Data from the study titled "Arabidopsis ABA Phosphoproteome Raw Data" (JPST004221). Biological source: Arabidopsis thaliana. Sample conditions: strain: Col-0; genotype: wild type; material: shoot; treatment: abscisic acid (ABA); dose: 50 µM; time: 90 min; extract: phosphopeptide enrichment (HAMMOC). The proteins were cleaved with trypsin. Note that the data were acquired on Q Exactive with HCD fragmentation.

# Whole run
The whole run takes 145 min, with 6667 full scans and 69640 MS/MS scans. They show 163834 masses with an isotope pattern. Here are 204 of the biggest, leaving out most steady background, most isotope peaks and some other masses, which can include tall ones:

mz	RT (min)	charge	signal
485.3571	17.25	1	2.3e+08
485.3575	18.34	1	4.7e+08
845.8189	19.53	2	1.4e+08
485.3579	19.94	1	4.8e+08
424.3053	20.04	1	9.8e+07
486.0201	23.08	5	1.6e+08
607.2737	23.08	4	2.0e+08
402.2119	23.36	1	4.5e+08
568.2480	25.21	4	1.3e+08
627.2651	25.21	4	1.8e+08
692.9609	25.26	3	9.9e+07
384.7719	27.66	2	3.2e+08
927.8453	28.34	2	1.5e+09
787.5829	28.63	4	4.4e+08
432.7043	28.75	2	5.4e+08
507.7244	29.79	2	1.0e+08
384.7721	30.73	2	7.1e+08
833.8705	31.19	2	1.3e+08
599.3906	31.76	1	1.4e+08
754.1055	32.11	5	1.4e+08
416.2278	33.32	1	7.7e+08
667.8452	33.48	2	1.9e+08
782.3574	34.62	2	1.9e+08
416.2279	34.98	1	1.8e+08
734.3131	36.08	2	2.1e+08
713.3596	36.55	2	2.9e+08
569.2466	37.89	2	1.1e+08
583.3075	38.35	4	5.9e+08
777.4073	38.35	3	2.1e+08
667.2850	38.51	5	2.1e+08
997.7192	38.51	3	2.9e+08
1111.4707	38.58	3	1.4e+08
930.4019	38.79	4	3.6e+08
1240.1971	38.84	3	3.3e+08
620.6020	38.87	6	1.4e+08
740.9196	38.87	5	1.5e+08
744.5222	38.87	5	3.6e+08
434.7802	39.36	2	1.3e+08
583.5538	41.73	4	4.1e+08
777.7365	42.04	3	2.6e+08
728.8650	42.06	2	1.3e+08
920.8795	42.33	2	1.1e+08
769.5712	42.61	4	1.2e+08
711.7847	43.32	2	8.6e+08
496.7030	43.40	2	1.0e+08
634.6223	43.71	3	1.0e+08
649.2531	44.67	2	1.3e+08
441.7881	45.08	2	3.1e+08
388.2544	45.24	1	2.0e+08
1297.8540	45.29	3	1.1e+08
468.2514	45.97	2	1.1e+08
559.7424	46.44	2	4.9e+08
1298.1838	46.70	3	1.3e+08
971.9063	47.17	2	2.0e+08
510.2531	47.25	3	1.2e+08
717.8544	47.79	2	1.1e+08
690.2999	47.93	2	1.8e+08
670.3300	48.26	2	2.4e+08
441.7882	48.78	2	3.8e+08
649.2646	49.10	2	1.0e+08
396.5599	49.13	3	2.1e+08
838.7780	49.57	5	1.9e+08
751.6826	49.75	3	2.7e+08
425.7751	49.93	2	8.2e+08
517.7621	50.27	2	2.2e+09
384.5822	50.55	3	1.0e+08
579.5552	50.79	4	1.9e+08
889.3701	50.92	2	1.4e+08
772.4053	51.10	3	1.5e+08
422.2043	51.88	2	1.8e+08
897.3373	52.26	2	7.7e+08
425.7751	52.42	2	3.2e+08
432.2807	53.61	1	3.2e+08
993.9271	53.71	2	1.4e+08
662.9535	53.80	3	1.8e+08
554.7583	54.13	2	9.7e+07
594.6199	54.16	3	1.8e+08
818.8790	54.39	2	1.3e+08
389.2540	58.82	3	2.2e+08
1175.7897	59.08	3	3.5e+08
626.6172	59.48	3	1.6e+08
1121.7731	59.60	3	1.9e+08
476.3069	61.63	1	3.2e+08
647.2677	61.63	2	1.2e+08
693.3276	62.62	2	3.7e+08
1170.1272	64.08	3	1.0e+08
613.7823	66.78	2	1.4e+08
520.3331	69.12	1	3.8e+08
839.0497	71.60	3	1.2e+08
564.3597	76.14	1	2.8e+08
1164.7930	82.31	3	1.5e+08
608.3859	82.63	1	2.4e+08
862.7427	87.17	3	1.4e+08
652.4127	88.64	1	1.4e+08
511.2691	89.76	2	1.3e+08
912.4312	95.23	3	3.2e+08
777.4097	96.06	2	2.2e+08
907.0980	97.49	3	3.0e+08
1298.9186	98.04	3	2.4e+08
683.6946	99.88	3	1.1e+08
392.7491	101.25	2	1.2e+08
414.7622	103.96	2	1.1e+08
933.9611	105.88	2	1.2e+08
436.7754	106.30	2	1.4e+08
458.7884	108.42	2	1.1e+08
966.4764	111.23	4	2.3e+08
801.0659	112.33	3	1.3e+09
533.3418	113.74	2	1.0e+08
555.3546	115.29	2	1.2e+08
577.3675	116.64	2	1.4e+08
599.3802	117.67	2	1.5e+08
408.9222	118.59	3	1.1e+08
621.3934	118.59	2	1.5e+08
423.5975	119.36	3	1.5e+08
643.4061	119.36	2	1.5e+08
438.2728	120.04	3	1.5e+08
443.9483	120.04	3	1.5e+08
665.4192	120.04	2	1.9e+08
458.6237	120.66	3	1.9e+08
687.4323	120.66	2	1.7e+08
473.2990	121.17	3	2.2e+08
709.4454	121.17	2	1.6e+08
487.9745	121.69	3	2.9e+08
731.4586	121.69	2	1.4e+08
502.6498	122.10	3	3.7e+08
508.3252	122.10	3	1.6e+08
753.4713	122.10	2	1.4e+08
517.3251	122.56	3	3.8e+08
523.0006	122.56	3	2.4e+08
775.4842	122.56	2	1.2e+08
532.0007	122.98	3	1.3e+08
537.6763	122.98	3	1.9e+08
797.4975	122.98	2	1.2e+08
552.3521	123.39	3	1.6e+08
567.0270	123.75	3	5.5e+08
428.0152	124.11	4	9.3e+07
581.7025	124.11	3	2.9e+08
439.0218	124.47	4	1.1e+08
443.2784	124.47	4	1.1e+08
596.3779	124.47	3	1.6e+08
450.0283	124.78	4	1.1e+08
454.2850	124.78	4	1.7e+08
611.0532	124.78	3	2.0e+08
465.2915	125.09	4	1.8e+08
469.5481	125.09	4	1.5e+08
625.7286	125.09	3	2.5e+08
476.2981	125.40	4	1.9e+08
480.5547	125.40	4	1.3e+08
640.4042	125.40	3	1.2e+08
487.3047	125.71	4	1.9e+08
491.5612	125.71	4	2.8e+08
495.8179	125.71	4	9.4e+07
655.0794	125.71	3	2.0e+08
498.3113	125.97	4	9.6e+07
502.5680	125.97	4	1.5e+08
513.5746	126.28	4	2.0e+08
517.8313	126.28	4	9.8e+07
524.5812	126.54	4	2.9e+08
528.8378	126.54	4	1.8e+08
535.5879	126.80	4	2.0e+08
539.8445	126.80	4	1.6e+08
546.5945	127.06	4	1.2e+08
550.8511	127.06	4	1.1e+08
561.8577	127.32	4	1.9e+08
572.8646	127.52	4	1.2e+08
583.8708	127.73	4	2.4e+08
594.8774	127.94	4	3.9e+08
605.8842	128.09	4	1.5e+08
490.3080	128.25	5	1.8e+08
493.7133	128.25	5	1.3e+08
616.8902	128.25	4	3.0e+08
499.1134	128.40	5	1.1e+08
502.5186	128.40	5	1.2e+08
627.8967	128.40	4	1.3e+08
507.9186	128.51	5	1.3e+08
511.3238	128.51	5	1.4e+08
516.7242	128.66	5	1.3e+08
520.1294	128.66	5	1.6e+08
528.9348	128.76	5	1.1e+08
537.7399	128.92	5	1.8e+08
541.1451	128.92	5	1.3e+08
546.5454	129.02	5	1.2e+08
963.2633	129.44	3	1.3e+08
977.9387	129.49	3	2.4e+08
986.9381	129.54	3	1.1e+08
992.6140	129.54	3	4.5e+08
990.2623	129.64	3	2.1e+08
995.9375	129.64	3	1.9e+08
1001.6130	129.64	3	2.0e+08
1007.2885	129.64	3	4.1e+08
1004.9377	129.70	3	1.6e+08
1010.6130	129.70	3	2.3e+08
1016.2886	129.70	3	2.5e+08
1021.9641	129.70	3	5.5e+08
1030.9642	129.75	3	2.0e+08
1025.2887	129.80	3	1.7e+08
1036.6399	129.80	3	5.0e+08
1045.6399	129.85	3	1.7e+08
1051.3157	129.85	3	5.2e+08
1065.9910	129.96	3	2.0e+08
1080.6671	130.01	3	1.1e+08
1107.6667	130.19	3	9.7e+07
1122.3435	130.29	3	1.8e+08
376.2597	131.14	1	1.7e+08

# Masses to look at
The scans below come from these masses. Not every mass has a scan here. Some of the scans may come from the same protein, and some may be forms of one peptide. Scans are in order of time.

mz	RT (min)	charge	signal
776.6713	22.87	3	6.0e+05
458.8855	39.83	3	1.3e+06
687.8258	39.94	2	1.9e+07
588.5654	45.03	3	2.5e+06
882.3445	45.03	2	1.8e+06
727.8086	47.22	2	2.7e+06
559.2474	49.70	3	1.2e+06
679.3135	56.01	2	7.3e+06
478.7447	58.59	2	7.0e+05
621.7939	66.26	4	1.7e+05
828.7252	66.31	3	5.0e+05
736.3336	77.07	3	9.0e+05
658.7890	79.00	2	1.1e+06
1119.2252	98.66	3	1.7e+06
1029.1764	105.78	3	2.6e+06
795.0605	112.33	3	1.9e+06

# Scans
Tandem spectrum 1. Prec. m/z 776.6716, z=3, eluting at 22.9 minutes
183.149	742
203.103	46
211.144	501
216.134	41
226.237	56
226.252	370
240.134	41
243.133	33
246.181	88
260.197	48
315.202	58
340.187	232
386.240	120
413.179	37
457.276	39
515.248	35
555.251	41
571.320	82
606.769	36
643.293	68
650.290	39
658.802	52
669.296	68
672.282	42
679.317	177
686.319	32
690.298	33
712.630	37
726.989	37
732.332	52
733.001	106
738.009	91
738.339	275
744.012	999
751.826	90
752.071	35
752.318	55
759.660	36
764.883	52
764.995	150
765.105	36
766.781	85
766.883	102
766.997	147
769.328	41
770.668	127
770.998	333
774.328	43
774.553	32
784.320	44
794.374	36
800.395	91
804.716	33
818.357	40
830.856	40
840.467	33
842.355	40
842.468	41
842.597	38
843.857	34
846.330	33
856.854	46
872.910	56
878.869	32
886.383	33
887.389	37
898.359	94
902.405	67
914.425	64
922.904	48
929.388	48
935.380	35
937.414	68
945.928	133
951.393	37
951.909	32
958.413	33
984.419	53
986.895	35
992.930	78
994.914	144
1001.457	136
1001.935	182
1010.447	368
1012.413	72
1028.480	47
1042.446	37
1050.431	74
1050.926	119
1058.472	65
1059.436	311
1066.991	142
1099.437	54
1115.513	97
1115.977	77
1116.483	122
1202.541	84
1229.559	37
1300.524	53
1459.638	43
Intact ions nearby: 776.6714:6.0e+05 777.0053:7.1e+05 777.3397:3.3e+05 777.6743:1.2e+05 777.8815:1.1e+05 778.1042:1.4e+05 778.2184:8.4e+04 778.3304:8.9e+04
Assignments:
- 183.15: a2
- 211.14: b2
- 243.13: int. LE
- 246.18: y2
- 315.20: y3-H3PO4
- 340.19: b3
- 386.24: y4-H3PO4
- 413.18: y3
- 457.28: y5-H3PO4
- 515.25: int. EKEQ
- 555.25: y5
- 571.32: y6-H3PO4
- 606.77: b11-NH3++
- 643.29: b6
- 650.29: b12-NH3++
- 658.80: b12++
- 669.30: y6
- 744.01: parent-H3PO4+++
- 770.67: parent-H2O+++
- 771.00: parent-NH3+++
- 784.32: y7
- 794.37: y15-H3PO4++
- 800.40: y8-H3PO4
- 878.87: b16-NH3++
- 887.39: b16++
- 898.36: y8
- 902.41: y17-H3PO4++
- 914.43: y9-H3PO4
- 922.90: b17++
- 945.93: y18-H3PO4++
- 951.39: y17++
- 958.41: b18++
- 992.93: b19-H3PO4++
- 994.91: y18++
- 1001.46: y10-H3PO4
- 1010.45: y19-H3PO4++
- 1012.41: y9
- 1028.48: b9
- 1042.45: b20-H3PO4++
- 1050.43: y19-H2O++
- 1050.93: y19-NH3++
- 1059.44: y19++
- 1066.99: y20-H3PO4++
- 1099.44: y10
- 1115.51: b10
- 1115.98: y20++
- 1116.48: y20++ isotope
- 1202.54: y12-H3PO4
- 1229.56: b11
- 1300.52: y12
- 1459.64: y14-H3PO4
Matches: {"PLESSEKEQSNSNNDNAAS(ph)VK": "99%"}
From: Protein IQ-DOMAIN 2 (IQD2, Q93ZH7)

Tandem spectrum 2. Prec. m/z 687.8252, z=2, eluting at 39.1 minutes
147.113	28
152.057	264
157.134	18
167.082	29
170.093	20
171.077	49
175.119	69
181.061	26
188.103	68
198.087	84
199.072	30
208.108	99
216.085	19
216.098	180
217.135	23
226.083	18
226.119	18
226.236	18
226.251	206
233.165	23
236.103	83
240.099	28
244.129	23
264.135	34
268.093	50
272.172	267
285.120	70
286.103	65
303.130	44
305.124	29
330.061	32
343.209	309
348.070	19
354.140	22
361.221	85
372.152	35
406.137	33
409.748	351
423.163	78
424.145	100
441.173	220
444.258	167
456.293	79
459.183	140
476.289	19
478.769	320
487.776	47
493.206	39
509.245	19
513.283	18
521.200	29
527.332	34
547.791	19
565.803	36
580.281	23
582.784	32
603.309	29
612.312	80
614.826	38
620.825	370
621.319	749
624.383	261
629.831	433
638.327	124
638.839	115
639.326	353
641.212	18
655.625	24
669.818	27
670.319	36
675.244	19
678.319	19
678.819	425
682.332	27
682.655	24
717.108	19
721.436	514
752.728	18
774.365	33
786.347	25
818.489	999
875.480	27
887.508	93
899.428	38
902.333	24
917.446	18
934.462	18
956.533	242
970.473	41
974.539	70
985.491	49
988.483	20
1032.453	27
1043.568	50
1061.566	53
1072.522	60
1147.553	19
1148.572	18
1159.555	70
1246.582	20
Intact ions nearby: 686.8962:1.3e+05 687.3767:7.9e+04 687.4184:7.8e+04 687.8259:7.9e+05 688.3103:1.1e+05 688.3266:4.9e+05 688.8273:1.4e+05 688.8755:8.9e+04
Assignments:
- 175.12: y1
- 188.10: a2
- 198.09: b2-H2O
- 199.07: b2-NH3
- 216.10: b2
- 272.17: y2
- 285.12: b3-H2O
- 286.10: b3-NH3
- 303.13: b3
- 343.21: y3
- 361.22: y7++
- 372.15: b4-H2O
- 409.75: y8++
- 444.26: y9-H3PO4++
- 456.29: y4
- 459.18: b5-H3PO4
- 476.29: int. PPPAL
- 487.78: y10-H3PO4++
- 527.33: y5
- 580.28: y11++
- 624.38: y6
- 638.84: parent-H3PO4++
- 678.82: parent-H2O++
- 721.44: y7
- 818.49: y8
- 887.51: y9-H3PO4
- 902.33: b9-NH3
- 934.46: b10-H3PO4
- 974.54: y10-H3PO4
- 985.49: y9
- 1061.57: y11-H3PO4
- 1072.52: y10
- 1159.56: y11
- 1246.58: y12
Matches: {"QSSSS(ph)PPPALAPR": "99%"}
From: Protein IQ-DOMAIN 2 (IQD2, Q93ZH7)

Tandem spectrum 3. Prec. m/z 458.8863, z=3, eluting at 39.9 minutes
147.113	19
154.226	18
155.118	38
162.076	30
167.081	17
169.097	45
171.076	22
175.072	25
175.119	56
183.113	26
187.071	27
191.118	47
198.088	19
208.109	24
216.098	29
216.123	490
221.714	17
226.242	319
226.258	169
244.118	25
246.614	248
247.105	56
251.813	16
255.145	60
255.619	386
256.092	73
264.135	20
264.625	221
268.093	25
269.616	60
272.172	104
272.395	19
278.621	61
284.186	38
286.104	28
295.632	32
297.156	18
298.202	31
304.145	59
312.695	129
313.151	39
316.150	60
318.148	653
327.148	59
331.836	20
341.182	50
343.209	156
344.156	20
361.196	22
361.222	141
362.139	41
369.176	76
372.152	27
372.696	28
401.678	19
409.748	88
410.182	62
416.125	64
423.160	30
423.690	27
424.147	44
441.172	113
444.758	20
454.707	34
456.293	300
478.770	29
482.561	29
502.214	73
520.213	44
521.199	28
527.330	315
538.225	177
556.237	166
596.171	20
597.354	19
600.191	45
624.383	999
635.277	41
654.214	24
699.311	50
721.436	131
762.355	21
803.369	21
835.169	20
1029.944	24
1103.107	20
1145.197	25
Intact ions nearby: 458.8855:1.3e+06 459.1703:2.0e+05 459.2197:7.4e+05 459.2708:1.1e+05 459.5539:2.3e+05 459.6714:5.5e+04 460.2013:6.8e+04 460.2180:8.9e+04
The same neutral mass as scan 2, in a different charge state. Shared peaks include scan 2's y2, y3, y4, y5, y6, y7, y7++ and y8++.
Assignments:
- 175.12: y1
- 198.09: b2-H2O
- 216.10: b2
- 255.15: y2-NH3
- 272.17: y2
- 286.10: b3-NH3
- 312.70: y6++
- 343.21: y3
- 361.22: y7++
- 372.15: b4-H2O
- 409.75: y8++
- 456.29: y4
- 527.33: y5
- 556.24: b6-H3PO4
- 624.38: y6
- 654.21: b6
- 721.44: y7
Matches: {"QSSSS(ph)PPPALAPR": "60%", "QSSS(ph)SPPPALAPR": "30%"}
The doubt is over which residue is modified.
From: Protein IQ-DOMAIN 2 (IQD2, Q93ZH7)

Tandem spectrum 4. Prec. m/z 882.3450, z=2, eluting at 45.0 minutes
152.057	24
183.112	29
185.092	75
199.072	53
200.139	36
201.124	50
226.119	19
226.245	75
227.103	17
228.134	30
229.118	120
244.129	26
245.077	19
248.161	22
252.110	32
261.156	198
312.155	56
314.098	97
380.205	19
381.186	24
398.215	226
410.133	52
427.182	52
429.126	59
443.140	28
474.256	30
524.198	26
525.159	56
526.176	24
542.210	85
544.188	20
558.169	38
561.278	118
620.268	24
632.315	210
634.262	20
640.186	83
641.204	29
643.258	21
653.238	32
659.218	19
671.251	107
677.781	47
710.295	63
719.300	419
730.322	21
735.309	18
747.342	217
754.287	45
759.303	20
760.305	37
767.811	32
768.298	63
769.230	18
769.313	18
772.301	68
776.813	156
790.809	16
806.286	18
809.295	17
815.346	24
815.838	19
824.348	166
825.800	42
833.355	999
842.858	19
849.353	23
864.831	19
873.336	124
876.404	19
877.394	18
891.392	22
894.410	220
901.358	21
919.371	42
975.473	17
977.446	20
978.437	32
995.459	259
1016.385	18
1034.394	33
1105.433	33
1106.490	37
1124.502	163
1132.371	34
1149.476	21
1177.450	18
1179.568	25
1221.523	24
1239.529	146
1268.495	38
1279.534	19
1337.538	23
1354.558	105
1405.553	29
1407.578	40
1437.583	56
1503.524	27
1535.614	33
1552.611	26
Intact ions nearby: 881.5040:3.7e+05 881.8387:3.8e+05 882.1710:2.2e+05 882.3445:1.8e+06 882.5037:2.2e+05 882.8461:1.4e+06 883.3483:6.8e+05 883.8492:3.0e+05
Assignments:
- 201.12: a2
- 229.12: b2
- 244.13: y2-NH3
- 245.08: int. DE
- 252.11: int. HN
- 261.16: y2
- 312.16: b3-H3PO4
- 380.21: y3-H2O
- 381.19: y3-NH3
- 398.22: y3
- 410.13: b3
- 427.18: b4-H3PO4
- 525.16: b4
- 542.21: b5-H3PO4
- 561.28: y4
- 620.27: y10++
- 632.32: y5
- 640.19: b5
- 671.25: b6-H3PO4
- 677.78: y11++
- 719.30: y12-H3PO4++
- 730.32: y6-NH3
- 747.34: y6
- 760.31: b13-H3PO4++
- 769.23: b6
- 772.30: b7-H3PO4
- 776.81: y13-H3PO4++
- 809.30: b13++
- 825.80: y13++
- 833.36: parent-H3PO4++
- 873.34: parent-H2O++
- 876.40: y7-H2O
- 894.41: y7
- 919.37: b8-H3PO4
- 977.45: y8-H2O
- 978.44: y8-NH3
- 995.46: y8
- 1034.39: b9-H3PO4
- 1105.43: b10-H3PO4
- 1106.49: y9-H2O
- 1124.50: y9
- 1132.37: b9
- 1221.52: y10-H2O
- 1239.53: y10
- 1268.50: b11-H3PO4
- 1337.54: y11-NH3
- 1354.56: y11
- 1405.55: b12-H3PO4
- 1437.58: y12-H3PO4
- 1503.52: b12
- 1552.61: y13-H3PO4
Matches: {"LDT(ph)DDETFDAYHNK": "99%"}
From: Leucine-rich repeat (LRR) family protein (At5g22320, A0A5S9Y680)

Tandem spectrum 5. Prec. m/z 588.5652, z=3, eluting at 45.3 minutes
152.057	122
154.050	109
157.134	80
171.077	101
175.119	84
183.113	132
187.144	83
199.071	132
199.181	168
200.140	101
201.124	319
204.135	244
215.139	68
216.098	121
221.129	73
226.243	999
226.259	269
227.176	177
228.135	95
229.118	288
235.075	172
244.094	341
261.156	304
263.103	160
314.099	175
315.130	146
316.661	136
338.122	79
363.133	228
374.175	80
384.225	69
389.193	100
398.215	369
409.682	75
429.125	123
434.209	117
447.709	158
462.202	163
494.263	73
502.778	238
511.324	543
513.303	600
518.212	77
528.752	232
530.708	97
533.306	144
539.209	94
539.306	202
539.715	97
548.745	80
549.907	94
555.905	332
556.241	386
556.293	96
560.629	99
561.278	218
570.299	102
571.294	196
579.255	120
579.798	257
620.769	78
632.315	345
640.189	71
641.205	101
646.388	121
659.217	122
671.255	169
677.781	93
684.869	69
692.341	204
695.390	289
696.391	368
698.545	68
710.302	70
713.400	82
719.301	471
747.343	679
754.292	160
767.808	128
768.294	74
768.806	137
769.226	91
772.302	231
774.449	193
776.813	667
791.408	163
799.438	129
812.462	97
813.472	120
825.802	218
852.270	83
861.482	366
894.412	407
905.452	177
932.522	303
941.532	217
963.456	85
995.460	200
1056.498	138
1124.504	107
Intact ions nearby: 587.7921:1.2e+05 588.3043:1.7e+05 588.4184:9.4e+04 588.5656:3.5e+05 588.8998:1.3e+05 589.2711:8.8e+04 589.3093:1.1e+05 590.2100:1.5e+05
The same neutral mass as scan 4, at another charge and at about the same time. Shared peaks include scan 4's y4, y5, y6, y7, y8, y9, y11++ and y13++.
Assignments:
- 201.12: a2
- 229.12: b2
- 261.16: y2
- 316.66: y5++
- 374.18: y6++
- 398.22: y3
- 447.71: y7++
- 555.91: parent-H3PO4+++
- 556.24: parent-H3PO4+++ isotope
- 561.28: y4
- 632.32: y5
- 640.19: b5
- 671.26: b6-H3PO4
- 677.78: y11++
- 719.30: y12-H3PO4++
- 747.34: y6
- 768.29: y12++
- 769.23: b6
- 772.30: b7-H3PO4
- 776.81: y13-H3PO4++
- 825.80: y13++
- 852.27: b7-H2O
- 894.41: y7
- 995.46: y8
- 1124.50: y9
Matches: {"LDT(ph)DDETFDAYHNK": "99%"}
From: Leucine-rich repeat (LRR) family protein (At5g22320, A0A5S9Y680)

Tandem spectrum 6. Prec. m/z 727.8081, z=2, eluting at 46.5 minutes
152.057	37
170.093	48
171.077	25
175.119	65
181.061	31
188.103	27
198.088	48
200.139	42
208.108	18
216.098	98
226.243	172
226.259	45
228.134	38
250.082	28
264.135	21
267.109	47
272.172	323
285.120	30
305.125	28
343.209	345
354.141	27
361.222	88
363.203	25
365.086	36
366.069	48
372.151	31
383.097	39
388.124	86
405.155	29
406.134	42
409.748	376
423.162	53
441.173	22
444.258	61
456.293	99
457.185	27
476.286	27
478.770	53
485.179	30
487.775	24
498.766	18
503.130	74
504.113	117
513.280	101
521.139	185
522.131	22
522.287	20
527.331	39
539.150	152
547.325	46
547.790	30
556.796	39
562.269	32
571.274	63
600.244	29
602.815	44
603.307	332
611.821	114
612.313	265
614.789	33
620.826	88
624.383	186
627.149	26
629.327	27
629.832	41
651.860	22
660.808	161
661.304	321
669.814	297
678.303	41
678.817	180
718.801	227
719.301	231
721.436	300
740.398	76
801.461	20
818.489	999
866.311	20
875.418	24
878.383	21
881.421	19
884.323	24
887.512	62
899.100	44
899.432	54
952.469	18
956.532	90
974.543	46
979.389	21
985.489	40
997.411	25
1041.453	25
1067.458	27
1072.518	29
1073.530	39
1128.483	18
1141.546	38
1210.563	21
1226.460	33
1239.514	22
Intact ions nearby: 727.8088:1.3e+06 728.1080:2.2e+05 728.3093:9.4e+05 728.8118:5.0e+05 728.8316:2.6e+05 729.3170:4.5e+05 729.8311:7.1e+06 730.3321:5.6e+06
Against scan 2, the neutral mass is about 79.97 Da heavier. Shared peaks include that scan's y5, y6, y7, y7++, y8, y8++, y9 and y10. Shifted by that mass: that scan's b3 to 383.10, y11 to 1239.51.
Assignments:
- 175.12: y1
- 188.10: a2
- 198.09: b2-H2O
- 216.10: b2
- 272.17: y2
- 285.12: b3-H3PO4
- 343.21: y3
- 361.22: y7++
- 363.20: int. PPPA
- 365.09: b3-H2O
- 366.07: b3-NH3
- 372.15: b4-H3PO4
- 383.10: b3
- 409.75: y8++
- 444.26: y9-H3PO4++
- 456.29: y4
- 476.29: int. PPPAL
- 487.78: y10-H3PO4++
- 527.33: y5
- 539.15: b5-H3PO4
- 547.33: int. PPPALA
- 571.27: y11-H3PO4++
- 614.79: y12-H3PO4++
- 624.38: y6
- 678.82: parent-H3PO4++
- 718.80: parent-H2O++
- 719.30: parent-NH3++
- 721.44: y7
- 801.46: y8-NH3
- 818.49: y8
- 887.51: y9-H3PO4
- 974.54: y10-H3PO4
- 985.49: y9
- 1072.52: y10
- 1073.53: y10 isotope
- 1141.55: y11-H3PO4
- 1239.51: y11
Matches: {"QSS(ph)SS(ph)PPPALAPR": "99%"}
From: Protein IQ-DOMAIN 2 (IQD2, Q93ZH7)

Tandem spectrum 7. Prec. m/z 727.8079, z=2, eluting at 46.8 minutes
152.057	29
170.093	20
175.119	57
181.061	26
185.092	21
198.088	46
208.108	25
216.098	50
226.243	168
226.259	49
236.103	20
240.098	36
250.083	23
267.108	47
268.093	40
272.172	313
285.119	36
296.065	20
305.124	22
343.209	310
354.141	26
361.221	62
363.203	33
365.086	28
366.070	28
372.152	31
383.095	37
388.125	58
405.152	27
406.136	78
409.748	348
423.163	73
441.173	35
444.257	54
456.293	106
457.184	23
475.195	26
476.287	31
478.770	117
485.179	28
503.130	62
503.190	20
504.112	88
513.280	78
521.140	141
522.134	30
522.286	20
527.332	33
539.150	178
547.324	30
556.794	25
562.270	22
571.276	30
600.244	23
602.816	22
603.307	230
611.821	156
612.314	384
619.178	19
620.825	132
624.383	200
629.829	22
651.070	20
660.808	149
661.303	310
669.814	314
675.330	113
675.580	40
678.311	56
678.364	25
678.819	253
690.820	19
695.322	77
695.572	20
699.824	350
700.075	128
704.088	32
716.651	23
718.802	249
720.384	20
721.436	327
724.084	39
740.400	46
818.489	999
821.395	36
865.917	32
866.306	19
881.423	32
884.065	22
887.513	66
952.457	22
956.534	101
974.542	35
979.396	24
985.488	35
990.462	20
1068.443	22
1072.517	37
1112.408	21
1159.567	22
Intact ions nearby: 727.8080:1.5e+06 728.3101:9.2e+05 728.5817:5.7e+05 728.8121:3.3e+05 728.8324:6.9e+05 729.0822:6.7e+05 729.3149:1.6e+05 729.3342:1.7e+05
The same precursor as scan 6 and at about the same time. The peaks in common include that scan's y5, y6, y7, y7++, y8, y8++, y9 and y10.
Assignments:
- 175.12: y1
- 198.09: b2-H2O
- 216.10: b2
- 272.17: y2
- 285.12: b3-H3PO4
- 343.21: y3
- 361.22: y7++
- 363.20: int. PPPA
- 365.09: b3-H2O
- 366.07: b3-NH3
- 372.15: b4-H3PO4
- 383.10: b3
- 409.75: y8++
- 444.26: y9-H3PO4++
- 456.29: y4
- 476.29: int. PPPAL
- 527.33: y5
- 539.15: b5-H3PO4
- 547.32: int. PPPALA
- 571.28: y11-H3PO4++
- 624.38: y6
- 678.82: parent-H3PO4++
- 718.80: parent-H2O++
- 721.44: y7
- 818.49: y8
- 887.51: y9-H3PO4
- 974.54: y10-H3PO4
- 985.49: y9
- 1072.52: y10
- 1112.41: b10
Matches: {"QSS(ph)SS(ph)PPPALAPR": "85%", "QS(ph)SSS(ph)PPPALAPR": "15%"}
The doubt is over which residue is modified.
From: Protein IQ-DOMAIN 2 (IQD2, Q93ZH7)

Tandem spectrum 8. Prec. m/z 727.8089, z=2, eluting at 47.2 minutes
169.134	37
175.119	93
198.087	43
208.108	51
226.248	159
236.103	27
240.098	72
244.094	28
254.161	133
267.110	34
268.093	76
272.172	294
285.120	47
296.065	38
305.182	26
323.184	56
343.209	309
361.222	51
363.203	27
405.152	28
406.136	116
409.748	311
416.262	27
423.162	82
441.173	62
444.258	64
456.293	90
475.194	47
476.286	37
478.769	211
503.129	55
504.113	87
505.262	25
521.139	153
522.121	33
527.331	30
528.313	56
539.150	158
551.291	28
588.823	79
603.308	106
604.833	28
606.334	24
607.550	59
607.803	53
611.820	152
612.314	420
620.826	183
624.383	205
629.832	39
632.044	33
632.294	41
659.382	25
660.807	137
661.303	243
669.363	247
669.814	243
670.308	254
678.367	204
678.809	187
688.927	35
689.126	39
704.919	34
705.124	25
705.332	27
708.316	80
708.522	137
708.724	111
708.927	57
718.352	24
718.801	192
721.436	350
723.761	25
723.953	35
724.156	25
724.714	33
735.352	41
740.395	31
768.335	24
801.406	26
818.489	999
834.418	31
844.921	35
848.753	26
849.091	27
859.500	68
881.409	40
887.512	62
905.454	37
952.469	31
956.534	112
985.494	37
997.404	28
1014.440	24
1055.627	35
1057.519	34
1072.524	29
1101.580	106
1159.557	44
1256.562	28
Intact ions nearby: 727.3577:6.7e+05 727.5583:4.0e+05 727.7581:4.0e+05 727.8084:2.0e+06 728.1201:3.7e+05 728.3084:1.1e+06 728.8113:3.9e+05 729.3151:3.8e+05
The same precursor as scan 6. A modification may sit on another residue here, which would move the fragments between the two sites. Shared peaks include that scan's y5, y6, y7, y7++, y8, y8++, y9 and y10.
Assignments:
- 175.12: y1
- 198.09: b2-H3PO4
- 254.16: y2-H2O
- 272.17: y2
- 285.12: b3-H3PO4
- 296.07: b2
- 343.21: y3
- 361.22: y7++
- 363.20: int. PPPA
- 409.75: y8++
- 444.26: y9-H3PO4++
- 456.29: y4
- 476.29: int. PPPAL
- 527.33: y5
- 539.15: b5-H3PO4
- 624.38: y6
- 718.80: parent-H2O++
- 721.44: y7
- 818.49: y8
- 887.51: y9-H3PO4
- 985.49: y9
- 1072.52: y10
- 1159.56: y11
Matches: {"QS(ph)SSS(ph)PPPALAPR": "98%"}
From: Protein IQ-DOMAIN 2 (IQD2, Q93ZH7)

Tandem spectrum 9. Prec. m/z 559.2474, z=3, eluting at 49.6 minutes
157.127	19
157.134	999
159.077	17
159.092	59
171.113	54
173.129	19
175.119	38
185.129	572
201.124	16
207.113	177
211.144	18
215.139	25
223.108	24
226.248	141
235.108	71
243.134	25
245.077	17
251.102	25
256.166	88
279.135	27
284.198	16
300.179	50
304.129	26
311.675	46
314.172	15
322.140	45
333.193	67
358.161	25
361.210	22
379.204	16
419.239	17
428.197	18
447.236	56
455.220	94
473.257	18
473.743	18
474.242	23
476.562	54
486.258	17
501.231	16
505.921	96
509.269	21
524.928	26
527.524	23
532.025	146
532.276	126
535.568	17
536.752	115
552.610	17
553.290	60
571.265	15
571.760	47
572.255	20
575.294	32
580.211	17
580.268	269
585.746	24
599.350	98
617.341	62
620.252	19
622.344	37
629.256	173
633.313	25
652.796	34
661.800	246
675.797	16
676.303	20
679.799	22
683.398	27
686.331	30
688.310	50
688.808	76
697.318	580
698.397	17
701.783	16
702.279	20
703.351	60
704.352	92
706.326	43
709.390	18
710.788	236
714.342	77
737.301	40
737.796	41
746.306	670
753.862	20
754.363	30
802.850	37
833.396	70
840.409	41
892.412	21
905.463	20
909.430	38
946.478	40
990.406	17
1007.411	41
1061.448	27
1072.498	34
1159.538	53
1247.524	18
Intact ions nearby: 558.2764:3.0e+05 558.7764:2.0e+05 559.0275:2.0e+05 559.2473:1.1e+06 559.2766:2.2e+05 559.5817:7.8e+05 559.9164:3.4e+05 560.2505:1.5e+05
Assignments:
- 157.13: a2
- 159.09: imm(W)
- 185.13: b2
- 207.11: int. AY-CO
- 223.11: int. YS-CO
- 235.11: int. AY
- 251.10: int. YS
- 256.17: b3
- 304.13: int. AYS-H2O
- 322.14: int. AYS
- 333.19: y2
- 447.24: y3
- 455.22: y7-H3PO4++
- 535.57: y12+++
- 536.75: y8-H3PO4++
- 575.29: y4
- 580.27: y9-H3PO4++
- 585.75: y8++
- 620.25: y9-H2O++
- 629.26: y9++
- 661.80: y10-H3PO4++
- 686.33: y5-NH3
- 697.32: y11-H3PO4++
- 701.78: y10-H2O++
- 702.28: y10-NH3++
- 703.35: y5
- 710.79: y10++
- 737.30: y11-H2O++
- 737.80: y11-NH3++
- 746.31: y11++
- 753.86: y12-H3PO4++
- 754.36: y12-H3PO4++ isotope
- 802.85: y12++
- 840.41: y6
- 909.43: y7-H3PO4
- 1007.41: y7
- 1072.50: y8-H3PO4
- 1159.54: y9-H3PO4
Matches: {"ALAYSYS(ph)HQQNWK": "99%"}
From: Protein IQ-DOMAIN 2 (IQD2, Q93ZH7)

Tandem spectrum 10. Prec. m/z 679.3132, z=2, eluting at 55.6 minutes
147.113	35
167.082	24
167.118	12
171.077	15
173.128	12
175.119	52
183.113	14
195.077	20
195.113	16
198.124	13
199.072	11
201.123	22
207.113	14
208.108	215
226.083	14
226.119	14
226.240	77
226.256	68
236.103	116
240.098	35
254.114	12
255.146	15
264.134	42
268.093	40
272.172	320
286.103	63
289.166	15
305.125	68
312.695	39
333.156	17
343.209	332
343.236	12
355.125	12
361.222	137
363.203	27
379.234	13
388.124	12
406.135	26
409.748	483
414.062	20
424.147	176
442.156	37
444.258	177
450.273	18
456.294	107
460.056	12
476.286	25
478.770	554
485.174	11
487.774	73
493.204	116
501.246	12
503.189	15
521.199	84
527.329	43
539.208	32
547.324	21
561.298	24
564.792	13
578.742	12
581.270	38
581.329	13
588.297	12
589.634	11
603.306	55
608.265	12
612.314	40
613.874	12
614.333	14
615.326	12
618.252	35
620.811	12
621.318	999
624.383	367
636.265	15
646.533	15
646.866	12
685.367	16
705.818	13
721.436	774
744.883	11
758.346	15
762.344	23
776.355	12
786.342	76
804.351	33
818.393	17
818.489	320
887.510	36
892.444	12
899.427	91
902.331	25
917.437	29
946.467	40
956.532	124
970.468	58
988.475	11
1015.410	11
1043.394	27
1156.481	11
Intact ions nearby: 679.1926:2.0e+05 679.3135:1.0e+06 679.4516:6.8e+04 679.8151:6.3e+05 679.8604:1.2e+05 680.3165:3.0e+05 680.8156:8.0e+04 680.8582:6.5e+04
Compared with scan 2, this peptide measures about 17.02 Da lighter. Recurring here: scan 2's y3, y4, y5, y6, y7, y7++, y8 and y8++. Moved by the same mass: that scan's b2 to 199.07, b3 to 286.10.
Assignments:
- 167.12: int. PP-CO
- 171.08: a2
- 175.12: y1
- 195.11: int. PP
- 199.07: b2
- 255.15: y2-NH3
- 268.09: b3-H2O
- 272.17: y2
- 286.10: b3
- 312.70: y6++
- 343.21: y3
- 355.13: b4-H2O
- 361.22: y7++
- 363.20: int. PPPA
- 379.23: int. PPAL
- 409.75: y8++
- 442.16: b5-H3PO4
- 444.26: y9-H3PO4++
- 450.27: int. PPALA
- 456.29: y4
- 476.29: int. PPPAL
- 487.77: y10-H3PO4++
- 527.33: y5
- 539.21: b6-H3PO4
- 547.32: int. PPPALA
- 624.38: y6
- 636.27: b7-H3PO4
- 721.44: y7
- 804.35: b9-H3PO4
- 818.49: y8
- 887.51: y9-H3PO4
- 902.33: b9
- 917.44: b10-H3PO4
- 988.48: b11-H3PO4
- 1015.41: b10
Matches: {"(pyro)-QSSSS(ph)PPPALAPR": "95%"}
From: Protein IQ-DOMAIN 2 (IQD2, Q93ZH7)

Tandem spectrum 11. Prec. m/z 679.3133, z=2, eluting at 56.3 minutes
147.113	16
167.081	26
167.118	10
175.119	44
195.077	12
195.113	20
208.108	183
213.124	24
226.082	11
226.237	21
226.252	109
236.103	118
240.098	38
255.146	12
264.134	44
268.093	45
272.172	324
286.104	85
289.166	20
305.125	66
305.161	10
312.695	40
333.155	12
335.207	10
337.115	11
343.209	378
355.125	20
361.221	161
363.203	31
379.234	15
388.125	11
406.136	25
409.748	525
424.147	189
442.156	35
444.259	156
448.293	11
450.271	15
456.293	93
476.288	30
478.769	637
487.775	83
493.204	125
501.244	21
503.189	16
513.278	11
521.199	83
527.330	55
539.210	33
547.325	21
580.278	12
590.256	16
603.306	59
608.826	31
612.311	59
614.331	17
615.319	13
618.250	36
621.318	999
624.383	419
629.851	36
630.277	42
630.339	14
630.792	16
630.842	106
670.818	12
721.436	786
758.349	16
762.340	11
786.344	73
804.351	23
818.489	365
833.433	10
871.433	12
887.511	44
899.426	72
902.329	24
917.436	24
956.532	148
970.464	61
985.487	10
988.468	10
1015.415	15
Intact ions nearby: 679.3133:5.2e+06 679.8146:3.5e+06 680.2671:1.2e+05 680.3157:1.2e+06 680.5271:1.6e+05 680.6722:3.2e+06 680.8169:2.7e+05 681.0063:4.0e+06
Same precursor as scan 10. Recurring here: scan 10's y4, y5, y6, y6++, y7, y7++, y8 and y8++.
Assignments:
- 167.12: int. PP-CO
- 175.12: y1
- 195.11: int. PP
- 255.15: y2-NH3
- 268.09: b3-H2O
- 272.17: y2
- 286.10: b3
- 312.70: y6++
- 343.21: y3
- 355.13: b4-H2O
- 361.22: y7++
- 363.20: int. PPPA
- 379.23: int. PPAL
- 409.75: y8++
- 442.16: b5-H3PO4
- 444.26: y9-H3PO4++
- 450.27: int. PPALA
- 456.29: y4
- 476.29: int. PPPAL
- 487.78: y10-H3PO4++
- 527.33: y5
- 539.21: b6-H3PO4
- 547.33: int. PPPALA
- 580.28: y11++
- 624.38: y6
- 721.44: y7
- 804.35: b9-H3PO4
- 818.49: y8
- 887.51: y9-H3PO4
- 902.33: b9
- 917.44: b10-H3PO4
- 985.49: y9
- 988.47: b11-H3PO4
- 1015.42: b10
Matches: {"(pyro)-QSSSS(ph)PPPALAPR": "99%"}
From: Protein IQ-DOMAIN 2 (IQD2, Q93ZH7)

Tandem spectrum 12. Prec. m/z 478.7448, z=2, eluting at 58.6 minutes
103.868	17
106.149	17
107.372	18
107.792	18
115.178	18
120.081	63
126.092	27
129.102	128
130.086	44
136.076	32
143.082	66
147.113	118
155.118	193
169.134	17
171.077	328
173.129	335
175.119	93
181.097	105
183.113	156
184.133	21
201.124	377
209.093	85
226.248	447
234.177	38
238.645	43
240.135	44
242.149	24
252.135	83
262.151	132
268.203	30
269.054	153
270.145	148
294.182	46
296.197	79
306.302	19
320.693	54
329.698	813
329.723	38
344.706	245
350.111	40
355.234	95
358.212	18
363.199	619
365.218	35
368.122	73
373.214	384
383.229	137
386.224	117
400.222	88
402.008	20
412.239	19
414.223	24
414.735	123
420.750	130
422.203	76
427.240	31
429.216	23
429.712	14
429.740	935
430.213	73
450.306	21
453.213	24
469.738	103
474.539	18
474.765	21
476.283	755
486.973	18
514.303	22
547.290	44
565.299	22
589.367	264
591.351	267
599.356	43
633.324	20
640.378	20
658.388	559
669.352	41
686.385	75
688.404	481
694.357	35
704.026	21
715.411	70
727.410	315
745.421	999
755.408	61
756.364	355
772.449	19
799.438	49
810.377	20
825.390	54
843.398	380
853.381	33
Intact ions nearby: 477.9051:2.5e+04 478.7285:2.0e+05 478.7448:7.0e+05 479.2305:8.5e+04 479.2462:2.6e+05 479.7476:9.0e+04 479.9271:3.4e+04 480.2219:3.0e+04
Assignments:
- 173.13: a2
- 175.12: y1
- 183.11: b2-H2O
- 201.12: b2
- 238.65: y4++
- 262.15: y2
- 270.15: b3-H3PO4
- 329.70: y6-H3PO4++
- 350.11: b3-H2O
- 363.20: y3
- 368.12: b3
- 373.21: y7-H3PO4++
- 383.23: b4-H3PO4
- 422.20: y7++
- 469.74: parent-H2O++
- 476.28: y4
- 589.37: y5
- 658.39: y6-H3PO4
- 745.42: y7-H3PO4
- 756.36: y6
- 825.39: y7-H2O
- 843.40: y7
Matches: {"ISS(ph)LLTSR": "50%", "ISS(ph)IITSR": "50%"}
Leucine and isoleucine cannot be told apart here.
From: Protein CHLORORESPIRATORY REDUCTION 7, chloroplastic (CRR7, Q9FL87) (or a close relative)

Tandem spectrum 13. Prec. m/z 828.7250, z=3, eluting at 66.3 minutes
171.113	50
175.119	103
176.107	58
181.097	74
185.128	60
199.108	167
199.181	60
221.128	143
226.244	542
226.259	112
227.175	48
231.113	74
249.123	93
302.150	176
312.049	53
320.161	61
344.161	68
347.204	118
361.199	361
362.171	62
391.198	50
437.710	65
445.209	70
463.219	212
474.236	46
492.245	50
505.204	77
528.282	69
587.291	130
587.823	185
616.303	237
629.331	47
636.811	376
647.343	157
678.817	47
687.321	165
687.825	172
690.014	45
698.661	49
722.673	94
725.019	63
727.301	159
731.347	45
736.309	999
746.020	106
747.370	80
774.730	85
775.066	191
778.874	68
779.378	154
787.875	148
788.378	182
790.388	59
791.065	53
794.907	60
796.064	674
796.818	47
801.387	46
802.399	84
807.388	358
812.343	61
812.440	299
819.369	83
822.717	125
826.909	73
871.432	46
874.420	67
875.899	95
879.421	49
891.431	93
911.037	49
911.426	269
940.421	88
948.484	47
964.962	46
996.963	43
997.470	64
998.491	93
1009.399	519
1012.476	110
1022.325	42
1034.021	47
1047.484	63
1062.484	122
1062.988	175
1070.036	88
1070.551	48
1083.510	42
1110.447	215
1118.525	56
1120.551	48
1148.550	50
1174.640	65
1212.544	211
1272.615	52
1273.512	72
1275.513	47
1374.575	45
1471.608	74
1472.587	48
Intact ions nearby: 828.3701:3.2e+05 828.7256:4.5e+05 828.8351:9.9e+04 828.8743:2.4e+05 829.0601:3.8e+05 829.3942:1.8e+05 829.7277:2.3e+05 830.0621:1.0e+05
Assignments:
- 175.12: y1
- 221.13: a2
- 231.11: b2-H2O
- 249.12: b2
- 302.15: b3-H2O
- 320.16: b3
- 361.20: y2
- 391.20: b4
- 474.24: b5-H2O
- 492.25: b5
- 587.29: y4
- 587.82: y10-H3PO4++
- 636.81: y10++
- 746.02: y19+++
- 787.88: b15-H3PO4++
- 788.38: b15-H3PO4++ isotope
- 796.06: parent-H3PO4+++
- 807.39: parent-CH4SO+++
- 812.44: y6
- 822.72: parent-H2O+++
- 826.91: y14-H3PO4++
- 871.43: b8
- 875.90: y14++
- 891.43: y15-H3PO4++
- 940.42: y15++
- 964.96: y16-CH4SO++
- 996.96: y16++
- 997.47: y16++ isotope
- 998.49: y17-H3PO4++
- 1034.02: y18-H3PO4++
- 1047.48: y17++
- 1062.48: b19++
- 1062.99: b19++ isotope
- 1118.53: y19++
- 1148.55: b11-CH4SO
- 1174.64: y10-H3PO4
- 1212.54: b11
- 1272.62: y10
Matches: {"FTAATLEHGM(ox)HPPVS(ph)PKPEWR": "99%"}
From: phosphoenolpyruvate carboxylase (AT9943_LOCUS9249, A0A7G2EJX0)

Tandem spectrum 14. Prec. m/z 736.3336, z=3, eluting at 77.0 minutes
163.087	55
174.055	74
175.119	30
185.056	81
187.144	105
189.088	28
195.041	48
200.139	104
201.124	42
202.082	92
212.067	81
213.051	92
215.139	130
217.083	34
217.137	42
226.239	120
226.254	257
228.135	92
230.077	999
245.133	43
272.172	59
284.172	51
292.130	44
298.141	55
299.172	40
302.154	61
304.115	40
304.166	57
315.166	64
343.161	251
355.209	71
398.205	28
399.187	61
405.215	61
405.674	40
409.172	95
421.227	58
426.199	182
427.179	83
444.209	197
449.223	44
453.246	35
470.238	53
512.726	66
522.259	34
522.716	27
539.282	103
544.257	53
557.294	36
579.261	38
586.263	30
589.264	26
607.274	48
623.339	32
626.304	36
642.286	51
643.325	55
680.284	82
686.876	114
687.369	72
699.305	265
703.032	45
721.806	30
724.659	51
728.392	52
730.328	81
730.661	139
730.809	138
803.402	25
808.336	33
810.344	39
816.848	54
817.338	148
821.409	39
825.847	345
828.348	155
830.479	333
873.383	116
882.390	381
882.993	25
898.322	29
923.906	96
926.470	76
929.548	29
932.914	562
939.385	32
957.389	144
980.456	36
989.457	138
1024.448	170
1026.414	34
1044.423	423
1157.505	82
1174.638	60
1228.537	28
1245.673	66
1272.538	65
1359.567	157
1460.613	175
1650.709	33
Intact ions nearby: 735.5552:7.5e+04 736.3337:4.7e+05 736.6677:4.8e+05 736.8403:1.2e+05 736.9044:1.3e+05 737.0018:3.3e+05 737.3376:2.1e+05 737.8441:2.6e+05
Assignments:
- 187.14: int. LT-CO
- 189.09: int. TS
- 200.14: int. NL-CO
- 201.12: int. IS
- 202.08: a2
- 212.07: b2-H2O
- 213.05: b2-NH3
- 215.14: int. LT
- 217.08: int. SE
- 228.14: int. NL
- 230.08: b2
- 284.17: y2
- 292.13: int. W(kyn)T
- 304.12: int. TSD
- 304.17: int. LW(kyn)
- 315.17: a3
- 343.16: b3
- 355.21: y3
- 405.22: int. TLW(kyn)
- 405.67: y8-H2O++
- 426.20: b4-H2O
- 427.18: b4-NH3
- 444.21: b4
- 470.24: y4
- 522.72: y10++
- 539.28: b5-H2O
- 557.29: b5
- 579.26: y11++
- 642.29: y6
- 680.28: y13++
- 699.31: y7
- 721.81: y14-H2O++
- 730.33: parent-H2O+++
- 730.66: parent-NH3+++
- 730.81: y14++
- 810.34: y8-H2O
- 816.85: y15-H2O++
- 817.34: y15-NH3++
- 825.85: y15++
- 828.35: y8
- 873.38: y16-H2O++
- 882.39: y16++
- 923.91: y17-H2O++
- 932.91: y17++
- 939.39: y9-H2O
- 957.39: y9
- 980.46: y18-H2O++
- 989.46: y18++
- 1026.41: y10-H2O
- 1044.42: y10
- 1157.51: y11
- 1272.54: y12
- 1359.57: y13
- 1460.61: y14
Matches: {"DNLTLW(kyn)TSDISEEGGDDAHK": "90%"}
From: phosphoenolpyruvate carboxylase (AT9943_LOCUS9249, A0A7G2EJX0)

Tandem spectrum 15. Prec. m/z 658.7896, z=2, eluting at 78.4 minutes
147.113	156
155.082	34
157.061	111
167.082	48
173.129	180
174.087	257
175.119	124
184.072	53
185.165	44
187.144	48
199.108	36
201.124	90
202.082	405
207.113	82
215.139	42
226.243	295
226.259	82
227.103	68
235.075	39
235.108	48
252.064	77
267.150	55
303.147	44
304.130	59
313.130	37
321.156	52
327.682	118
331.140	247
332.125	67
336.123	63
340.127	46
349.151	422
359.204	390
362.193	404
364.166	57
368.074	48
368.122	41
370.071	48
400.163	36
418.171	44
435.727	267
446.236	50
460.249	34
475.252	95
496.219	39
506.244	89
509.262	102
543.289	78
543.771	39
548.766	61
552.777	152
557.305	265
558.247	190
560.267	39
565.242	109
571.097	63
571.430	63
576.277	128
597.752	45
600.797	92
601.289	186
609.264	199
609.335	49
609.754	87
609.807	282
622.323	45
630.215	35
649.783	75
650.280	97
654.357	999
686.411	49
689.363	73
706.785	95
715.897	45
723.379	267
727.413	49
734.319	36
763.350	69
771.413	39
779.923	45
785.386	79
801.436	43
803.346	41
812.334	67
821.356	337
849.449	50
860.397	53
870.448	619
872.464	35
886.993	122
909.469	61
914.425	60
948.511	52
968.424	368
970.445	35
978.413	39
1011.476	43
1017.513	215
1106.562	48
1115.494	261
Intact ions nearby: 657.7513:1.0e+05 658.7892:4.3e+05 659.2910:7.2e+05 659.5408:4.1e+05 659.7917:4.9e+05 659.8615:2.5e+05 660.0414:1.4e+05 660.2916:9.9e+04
Assignments:
- 174.09: a2
- 175.12: y1
- 184.07: b2-H2O
- 199.11: int. PT
- 202.08: b2
- 207.11: int. SF-CO
- 235.11: int. SF
- 321.16: a3
- 327.68: y6++
- 331.14: b3-H2O
- 332.13: b3-NH3
- 349.15: b3
- 359.20: y3
- 362.19: y7-H3PO4++
- 435.73: y8-H3PO4++
- 460.25: y4
- 496.22: b4
- 509.26: y9-H3PO4++
- 552.78: y10-H3PO4++
- 557.31: y5
- 558.25: y9++
- 565.24: b5-H3PO4
- 649.78: parent-H2O++
- 650.28: parent-NH3++
- 654.36: y6
- 723.38: y7-H3PO4
- 803.35: y7-H2O
- 821.36: y7
- 860.40: b8-H3PO4
- 870.45: y8-H3PO4
- 968.42: y8
- 1017.51: y9-H3PO4
- 1115.49: y9
Matches: {"NSFFS(ph)PPTPSR": "99%"}
From: Protein IQ-DOMAIN 2 (IQD2, Q93ZH7)

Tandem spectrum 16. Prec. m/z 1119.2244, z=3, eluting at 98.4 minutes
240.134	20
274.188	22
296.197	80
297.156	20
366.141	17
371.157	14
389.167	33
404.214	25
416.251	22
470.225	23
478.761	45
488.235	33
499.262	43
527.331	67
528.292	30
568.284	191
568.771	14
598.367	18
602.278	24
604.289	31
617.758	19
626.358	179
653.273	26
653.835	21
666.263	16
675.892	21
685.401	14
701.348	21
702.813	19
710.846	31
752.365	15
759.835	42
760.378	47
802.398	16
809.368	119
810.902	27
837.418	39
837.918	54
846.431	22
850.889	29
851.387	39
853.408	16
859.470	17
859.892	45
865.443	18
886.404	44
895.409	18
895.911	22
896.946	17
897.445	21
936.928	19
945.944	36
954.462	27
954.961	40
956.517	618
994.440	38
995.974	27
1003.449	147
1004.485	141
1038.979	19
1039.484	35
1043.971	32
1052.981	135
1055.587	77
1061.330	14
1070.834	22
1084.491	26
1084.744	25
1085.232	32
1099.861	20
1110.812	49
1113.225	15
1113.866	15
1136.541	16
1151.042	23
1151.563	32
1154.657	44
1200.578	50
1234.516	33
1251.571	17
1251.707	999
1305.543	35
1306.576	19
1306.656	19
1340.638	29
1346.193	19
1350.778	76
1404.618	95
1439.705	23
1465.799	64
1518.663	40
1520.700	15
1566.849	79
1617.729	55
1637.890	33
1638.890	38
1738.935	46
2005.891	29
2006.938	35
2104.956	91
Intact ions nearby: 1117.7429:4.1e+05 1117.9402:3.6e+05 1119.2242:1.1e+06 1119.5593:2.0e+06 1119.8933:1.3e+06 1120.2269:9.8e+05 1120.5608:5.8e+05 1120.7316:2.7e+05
Assignments:
- 274.19: y2
- 296.20: int. VPV
- 389.17: int. TATD
- 478.76: y10++
- 499.26: b4
- 527.33: y5
- 528.29: y11++
- 568.28: b5-H3PO4
- 568.77: b11-H3PO4++
- 598.37: y6
- 604.29: b12-H3PO4++
- 617.76: b11++
- 626.36: y13++
- 653.27: b12++
- 666.26: b5
- 675.89: y14++
- 685.40: y7
- 702.81: b13++
- 710.85: b14-H3PO4++
- 759.84: b14++
- 760.38: b15-H3PO4++
- 809.37: b15++
- 810.90: b16-H3PO4++
- 850.89: b16-H2O++
- 851.39: b16-H2O++ isotope
- 859.47: y9
- 859.89: b16++
- 886.40: b17-H2O++
- 895.41: b17++
- 895.91: b17++ isotope
- 896.95: b18-H3PO4++
- 897.45: b18-H3PO4++ isotope
- 936.93: b18-H2O++
- 945.94: b18++
- 954.46: b19-H3PO4++
- 954.96: b19-H3PO4++ isotope
- 956.52: y10
- 994.44: b19-H2O++
- 1003.45: b19++
- 1043.97: b20-H2O++
- 1052.98: b20++
- 1055.59: y11
- 1113.23: parent-H2O+++
- 1136.54: b11-H3PO4
- 1151.04: b22++
- 1154.66: y12
- 1200.58: b23++
- 1234.52: b11
- 1251.71: y13
- 1305.54: b12
- 1350.78: y14
- 1404.62: b13
- 1465.80: y15
- 1518.66: b14
- 1566.85: y16
- 1617.73: b15
- 1637.89: y17
- 1638.89: y17 isotope
- 1738.94: y18
- 2005.89: b19
- 2104.96: b20
Matches: {"NRDLS(ph)PPSTADAVNVTATDVPVVPSSSAPGVVR": "98%"}
From: Protein IQ-DOMAIN 2 (IQD2, Q93ZH7)

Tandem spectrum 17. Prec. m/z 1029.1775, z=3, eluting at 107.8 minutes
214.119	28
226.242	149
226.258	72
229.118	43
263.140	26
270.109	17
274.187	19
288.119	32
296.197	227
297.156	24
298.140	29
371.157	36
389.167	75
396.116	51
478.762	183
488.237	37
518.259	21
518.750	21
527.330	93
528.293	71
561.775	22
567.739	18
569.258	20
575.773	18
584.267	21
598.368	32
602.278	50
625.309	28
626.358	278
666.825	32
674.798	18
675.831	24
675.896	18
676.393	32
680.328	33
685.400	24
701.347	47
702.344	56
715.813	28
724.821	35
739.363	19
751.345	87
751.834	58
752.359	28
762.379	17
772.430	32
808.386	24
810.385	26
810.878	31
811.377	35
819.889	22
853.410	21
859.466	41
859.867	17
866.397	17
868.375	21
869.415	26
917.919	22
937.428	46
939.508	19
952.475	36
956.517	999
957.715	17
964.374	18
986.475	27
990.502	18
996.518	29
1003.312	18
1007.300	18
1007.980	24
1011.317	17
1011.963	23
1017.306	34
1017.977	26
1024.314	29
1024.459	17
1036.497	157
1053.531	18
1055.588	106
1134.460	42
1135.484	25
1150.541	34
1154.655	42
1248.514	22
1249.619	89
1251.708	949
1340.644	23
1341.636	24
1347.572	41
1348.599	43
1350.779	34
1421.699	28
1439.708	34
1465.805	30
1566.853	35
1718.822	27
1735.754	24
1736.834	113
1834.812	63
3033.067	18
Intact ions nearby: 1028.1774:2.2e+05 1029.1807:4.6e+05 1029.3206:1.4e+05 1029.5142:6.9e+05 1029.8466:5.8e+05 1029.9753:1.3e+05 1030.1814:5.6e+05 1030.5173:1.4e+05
Against scan 16, the neutral mass is about 270.14 Da lighter. Recurring here: scan 16's y11++, y12, y13, y13++, y14, y14++, y15 and y16. Moved by the same mass: scan 16's b4 to 229.12 (b2 here), b5 to 396.12 (b3 here), b11 to 964.37 (b9 here), b13 to 1134.46 (b11 here), b14 to 1248.51 (b12 here).
Assignments:
- 214.12: int. VN
- 229.12: b2
- 270.11: int. TAD-H2O
- 274.19: y2
- 288.12: int. TAD
- 296.20: int. VPV
- 298.14: b3-H3PO4
- 389.17: int. TATD
- 396.12: b3
- 478.76: y10++
- 527.33: y5
- 528.29: y11++
- 569.26: int. PPSTAD
- 598.37: y6
- 626.36: y13++
- 675.90: y14++
- 680.33: b7-H3PO4
- 685.40: y7
- 772.43: y8
- 859.47: y9
- 866.40: b9-H3PO4
- 937.43: b10-H3PO4
- 956.52: y10
- 964.37: b9
- 996.52: parent-H3PO4+++
- 1036.50: b11-H3PO4
- 1055.59: y11
- 1134.46: b11
- 1150.54: b12-H3PO4
- 1154.66: y12
- 1248.51: b12
- 1249.62: b13-H3PO4
- 1251.71: y13
- 1347.57: b13
- 1350.78: y14
- 1421.70: b15-H3PO4
- 1465.81: y15
- 1566.85: y16
- 1735.75: b17
- 1736.83: b18-H3PO4
- 1834.81: b18
Matches: {"DLS(ph)PPSTADAVNVTATDVPVVPSSSAPGVVR": "98%"}
From: Protein IQ-DOMAIN 2 (IQD2, Q93ZH7)

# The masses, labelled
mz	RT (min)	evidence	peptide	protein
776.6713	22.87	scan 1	PLESSEKEQSNSNNDNAAS(ph)VK	IQD2
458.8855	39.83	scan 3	QSSSS(ph)PPPALAPR (site uncertain)	IQD2
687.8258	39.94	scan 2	QSSSS(ph)PPPALAPR	IQD2
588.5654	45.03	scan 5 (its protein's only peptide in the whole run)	LDT(ph)DDETFDAYHNK	Leucine-rich repeat (LRR) family protein (A0A5S9Y680) (rests on one peptide)
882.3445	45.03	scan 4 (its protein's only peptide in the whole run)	LDT(ph)DDETFDAYHNK	Leucine-rich repeat (LRR) family protein (A0A5S9Y680) (rests on one peptide)
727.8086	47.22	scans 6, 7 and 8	QSS(ph)SS(ph)PPPALAPR	IQD2
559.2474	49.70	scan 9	ALAYSYS(ph)HQQNWK	IQD2
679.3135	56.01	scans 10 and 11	(pyro)-QSSSS(ph)PPPALAPR	IQD2
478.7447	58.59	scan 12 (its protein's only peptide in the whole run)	ISS(ph)LLTSR (I or L uncertain)	CRR7 (or a close relative) (rests on one peptide)
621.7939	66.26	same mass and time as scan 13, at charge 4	FTAATLEHGM(ox)HPPVS(ph)PKPEWR	phosphoenolpyruvate carboxylase (A0A7G2EJX0)
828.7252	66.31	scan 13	FTAATLEHGM(ox)HPPVS(ph)PKPEWR	phosphoenolpyruvate carboxylase (A0A7G2EJX0)
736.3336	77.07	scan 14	DNLTLW(kyn)TSDISEEGGDDAHK	phosphoenolpyruvate carboxylase (A0A7G2EJX0)
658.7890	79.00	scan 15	NSFFS(ph)PPTPSR	IQD2
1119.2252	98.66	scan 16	NRDLS(ph)PPSTADAVNVTATDVPVVPSSSAPGVVR	IQD2
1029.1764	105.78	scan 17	DLS(ph)PPSTADAVNVTATDVPVVPSSSAPGVVR	IQD2
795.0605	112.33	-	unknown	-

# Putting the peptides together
- Scans 1, 2, 3, 6, 7, 8, 9, 10, 11, 15, 16 and 17: 6 peptides of Protein IQ-DOMAIN 2 (IQD2, Q93ZH7). These scans cover residues 45-57, 69-101, 235-247, 278-298 and 332-342 of its 461 residues.
- Scans 13 and 14: 2 peptides of phosphoenolpyruvate carboxylase (AT9943_LOCUS9249, A0A7G2EJX0). These scans cover residues 687-707 and 1187-1206 of its 1221 residues.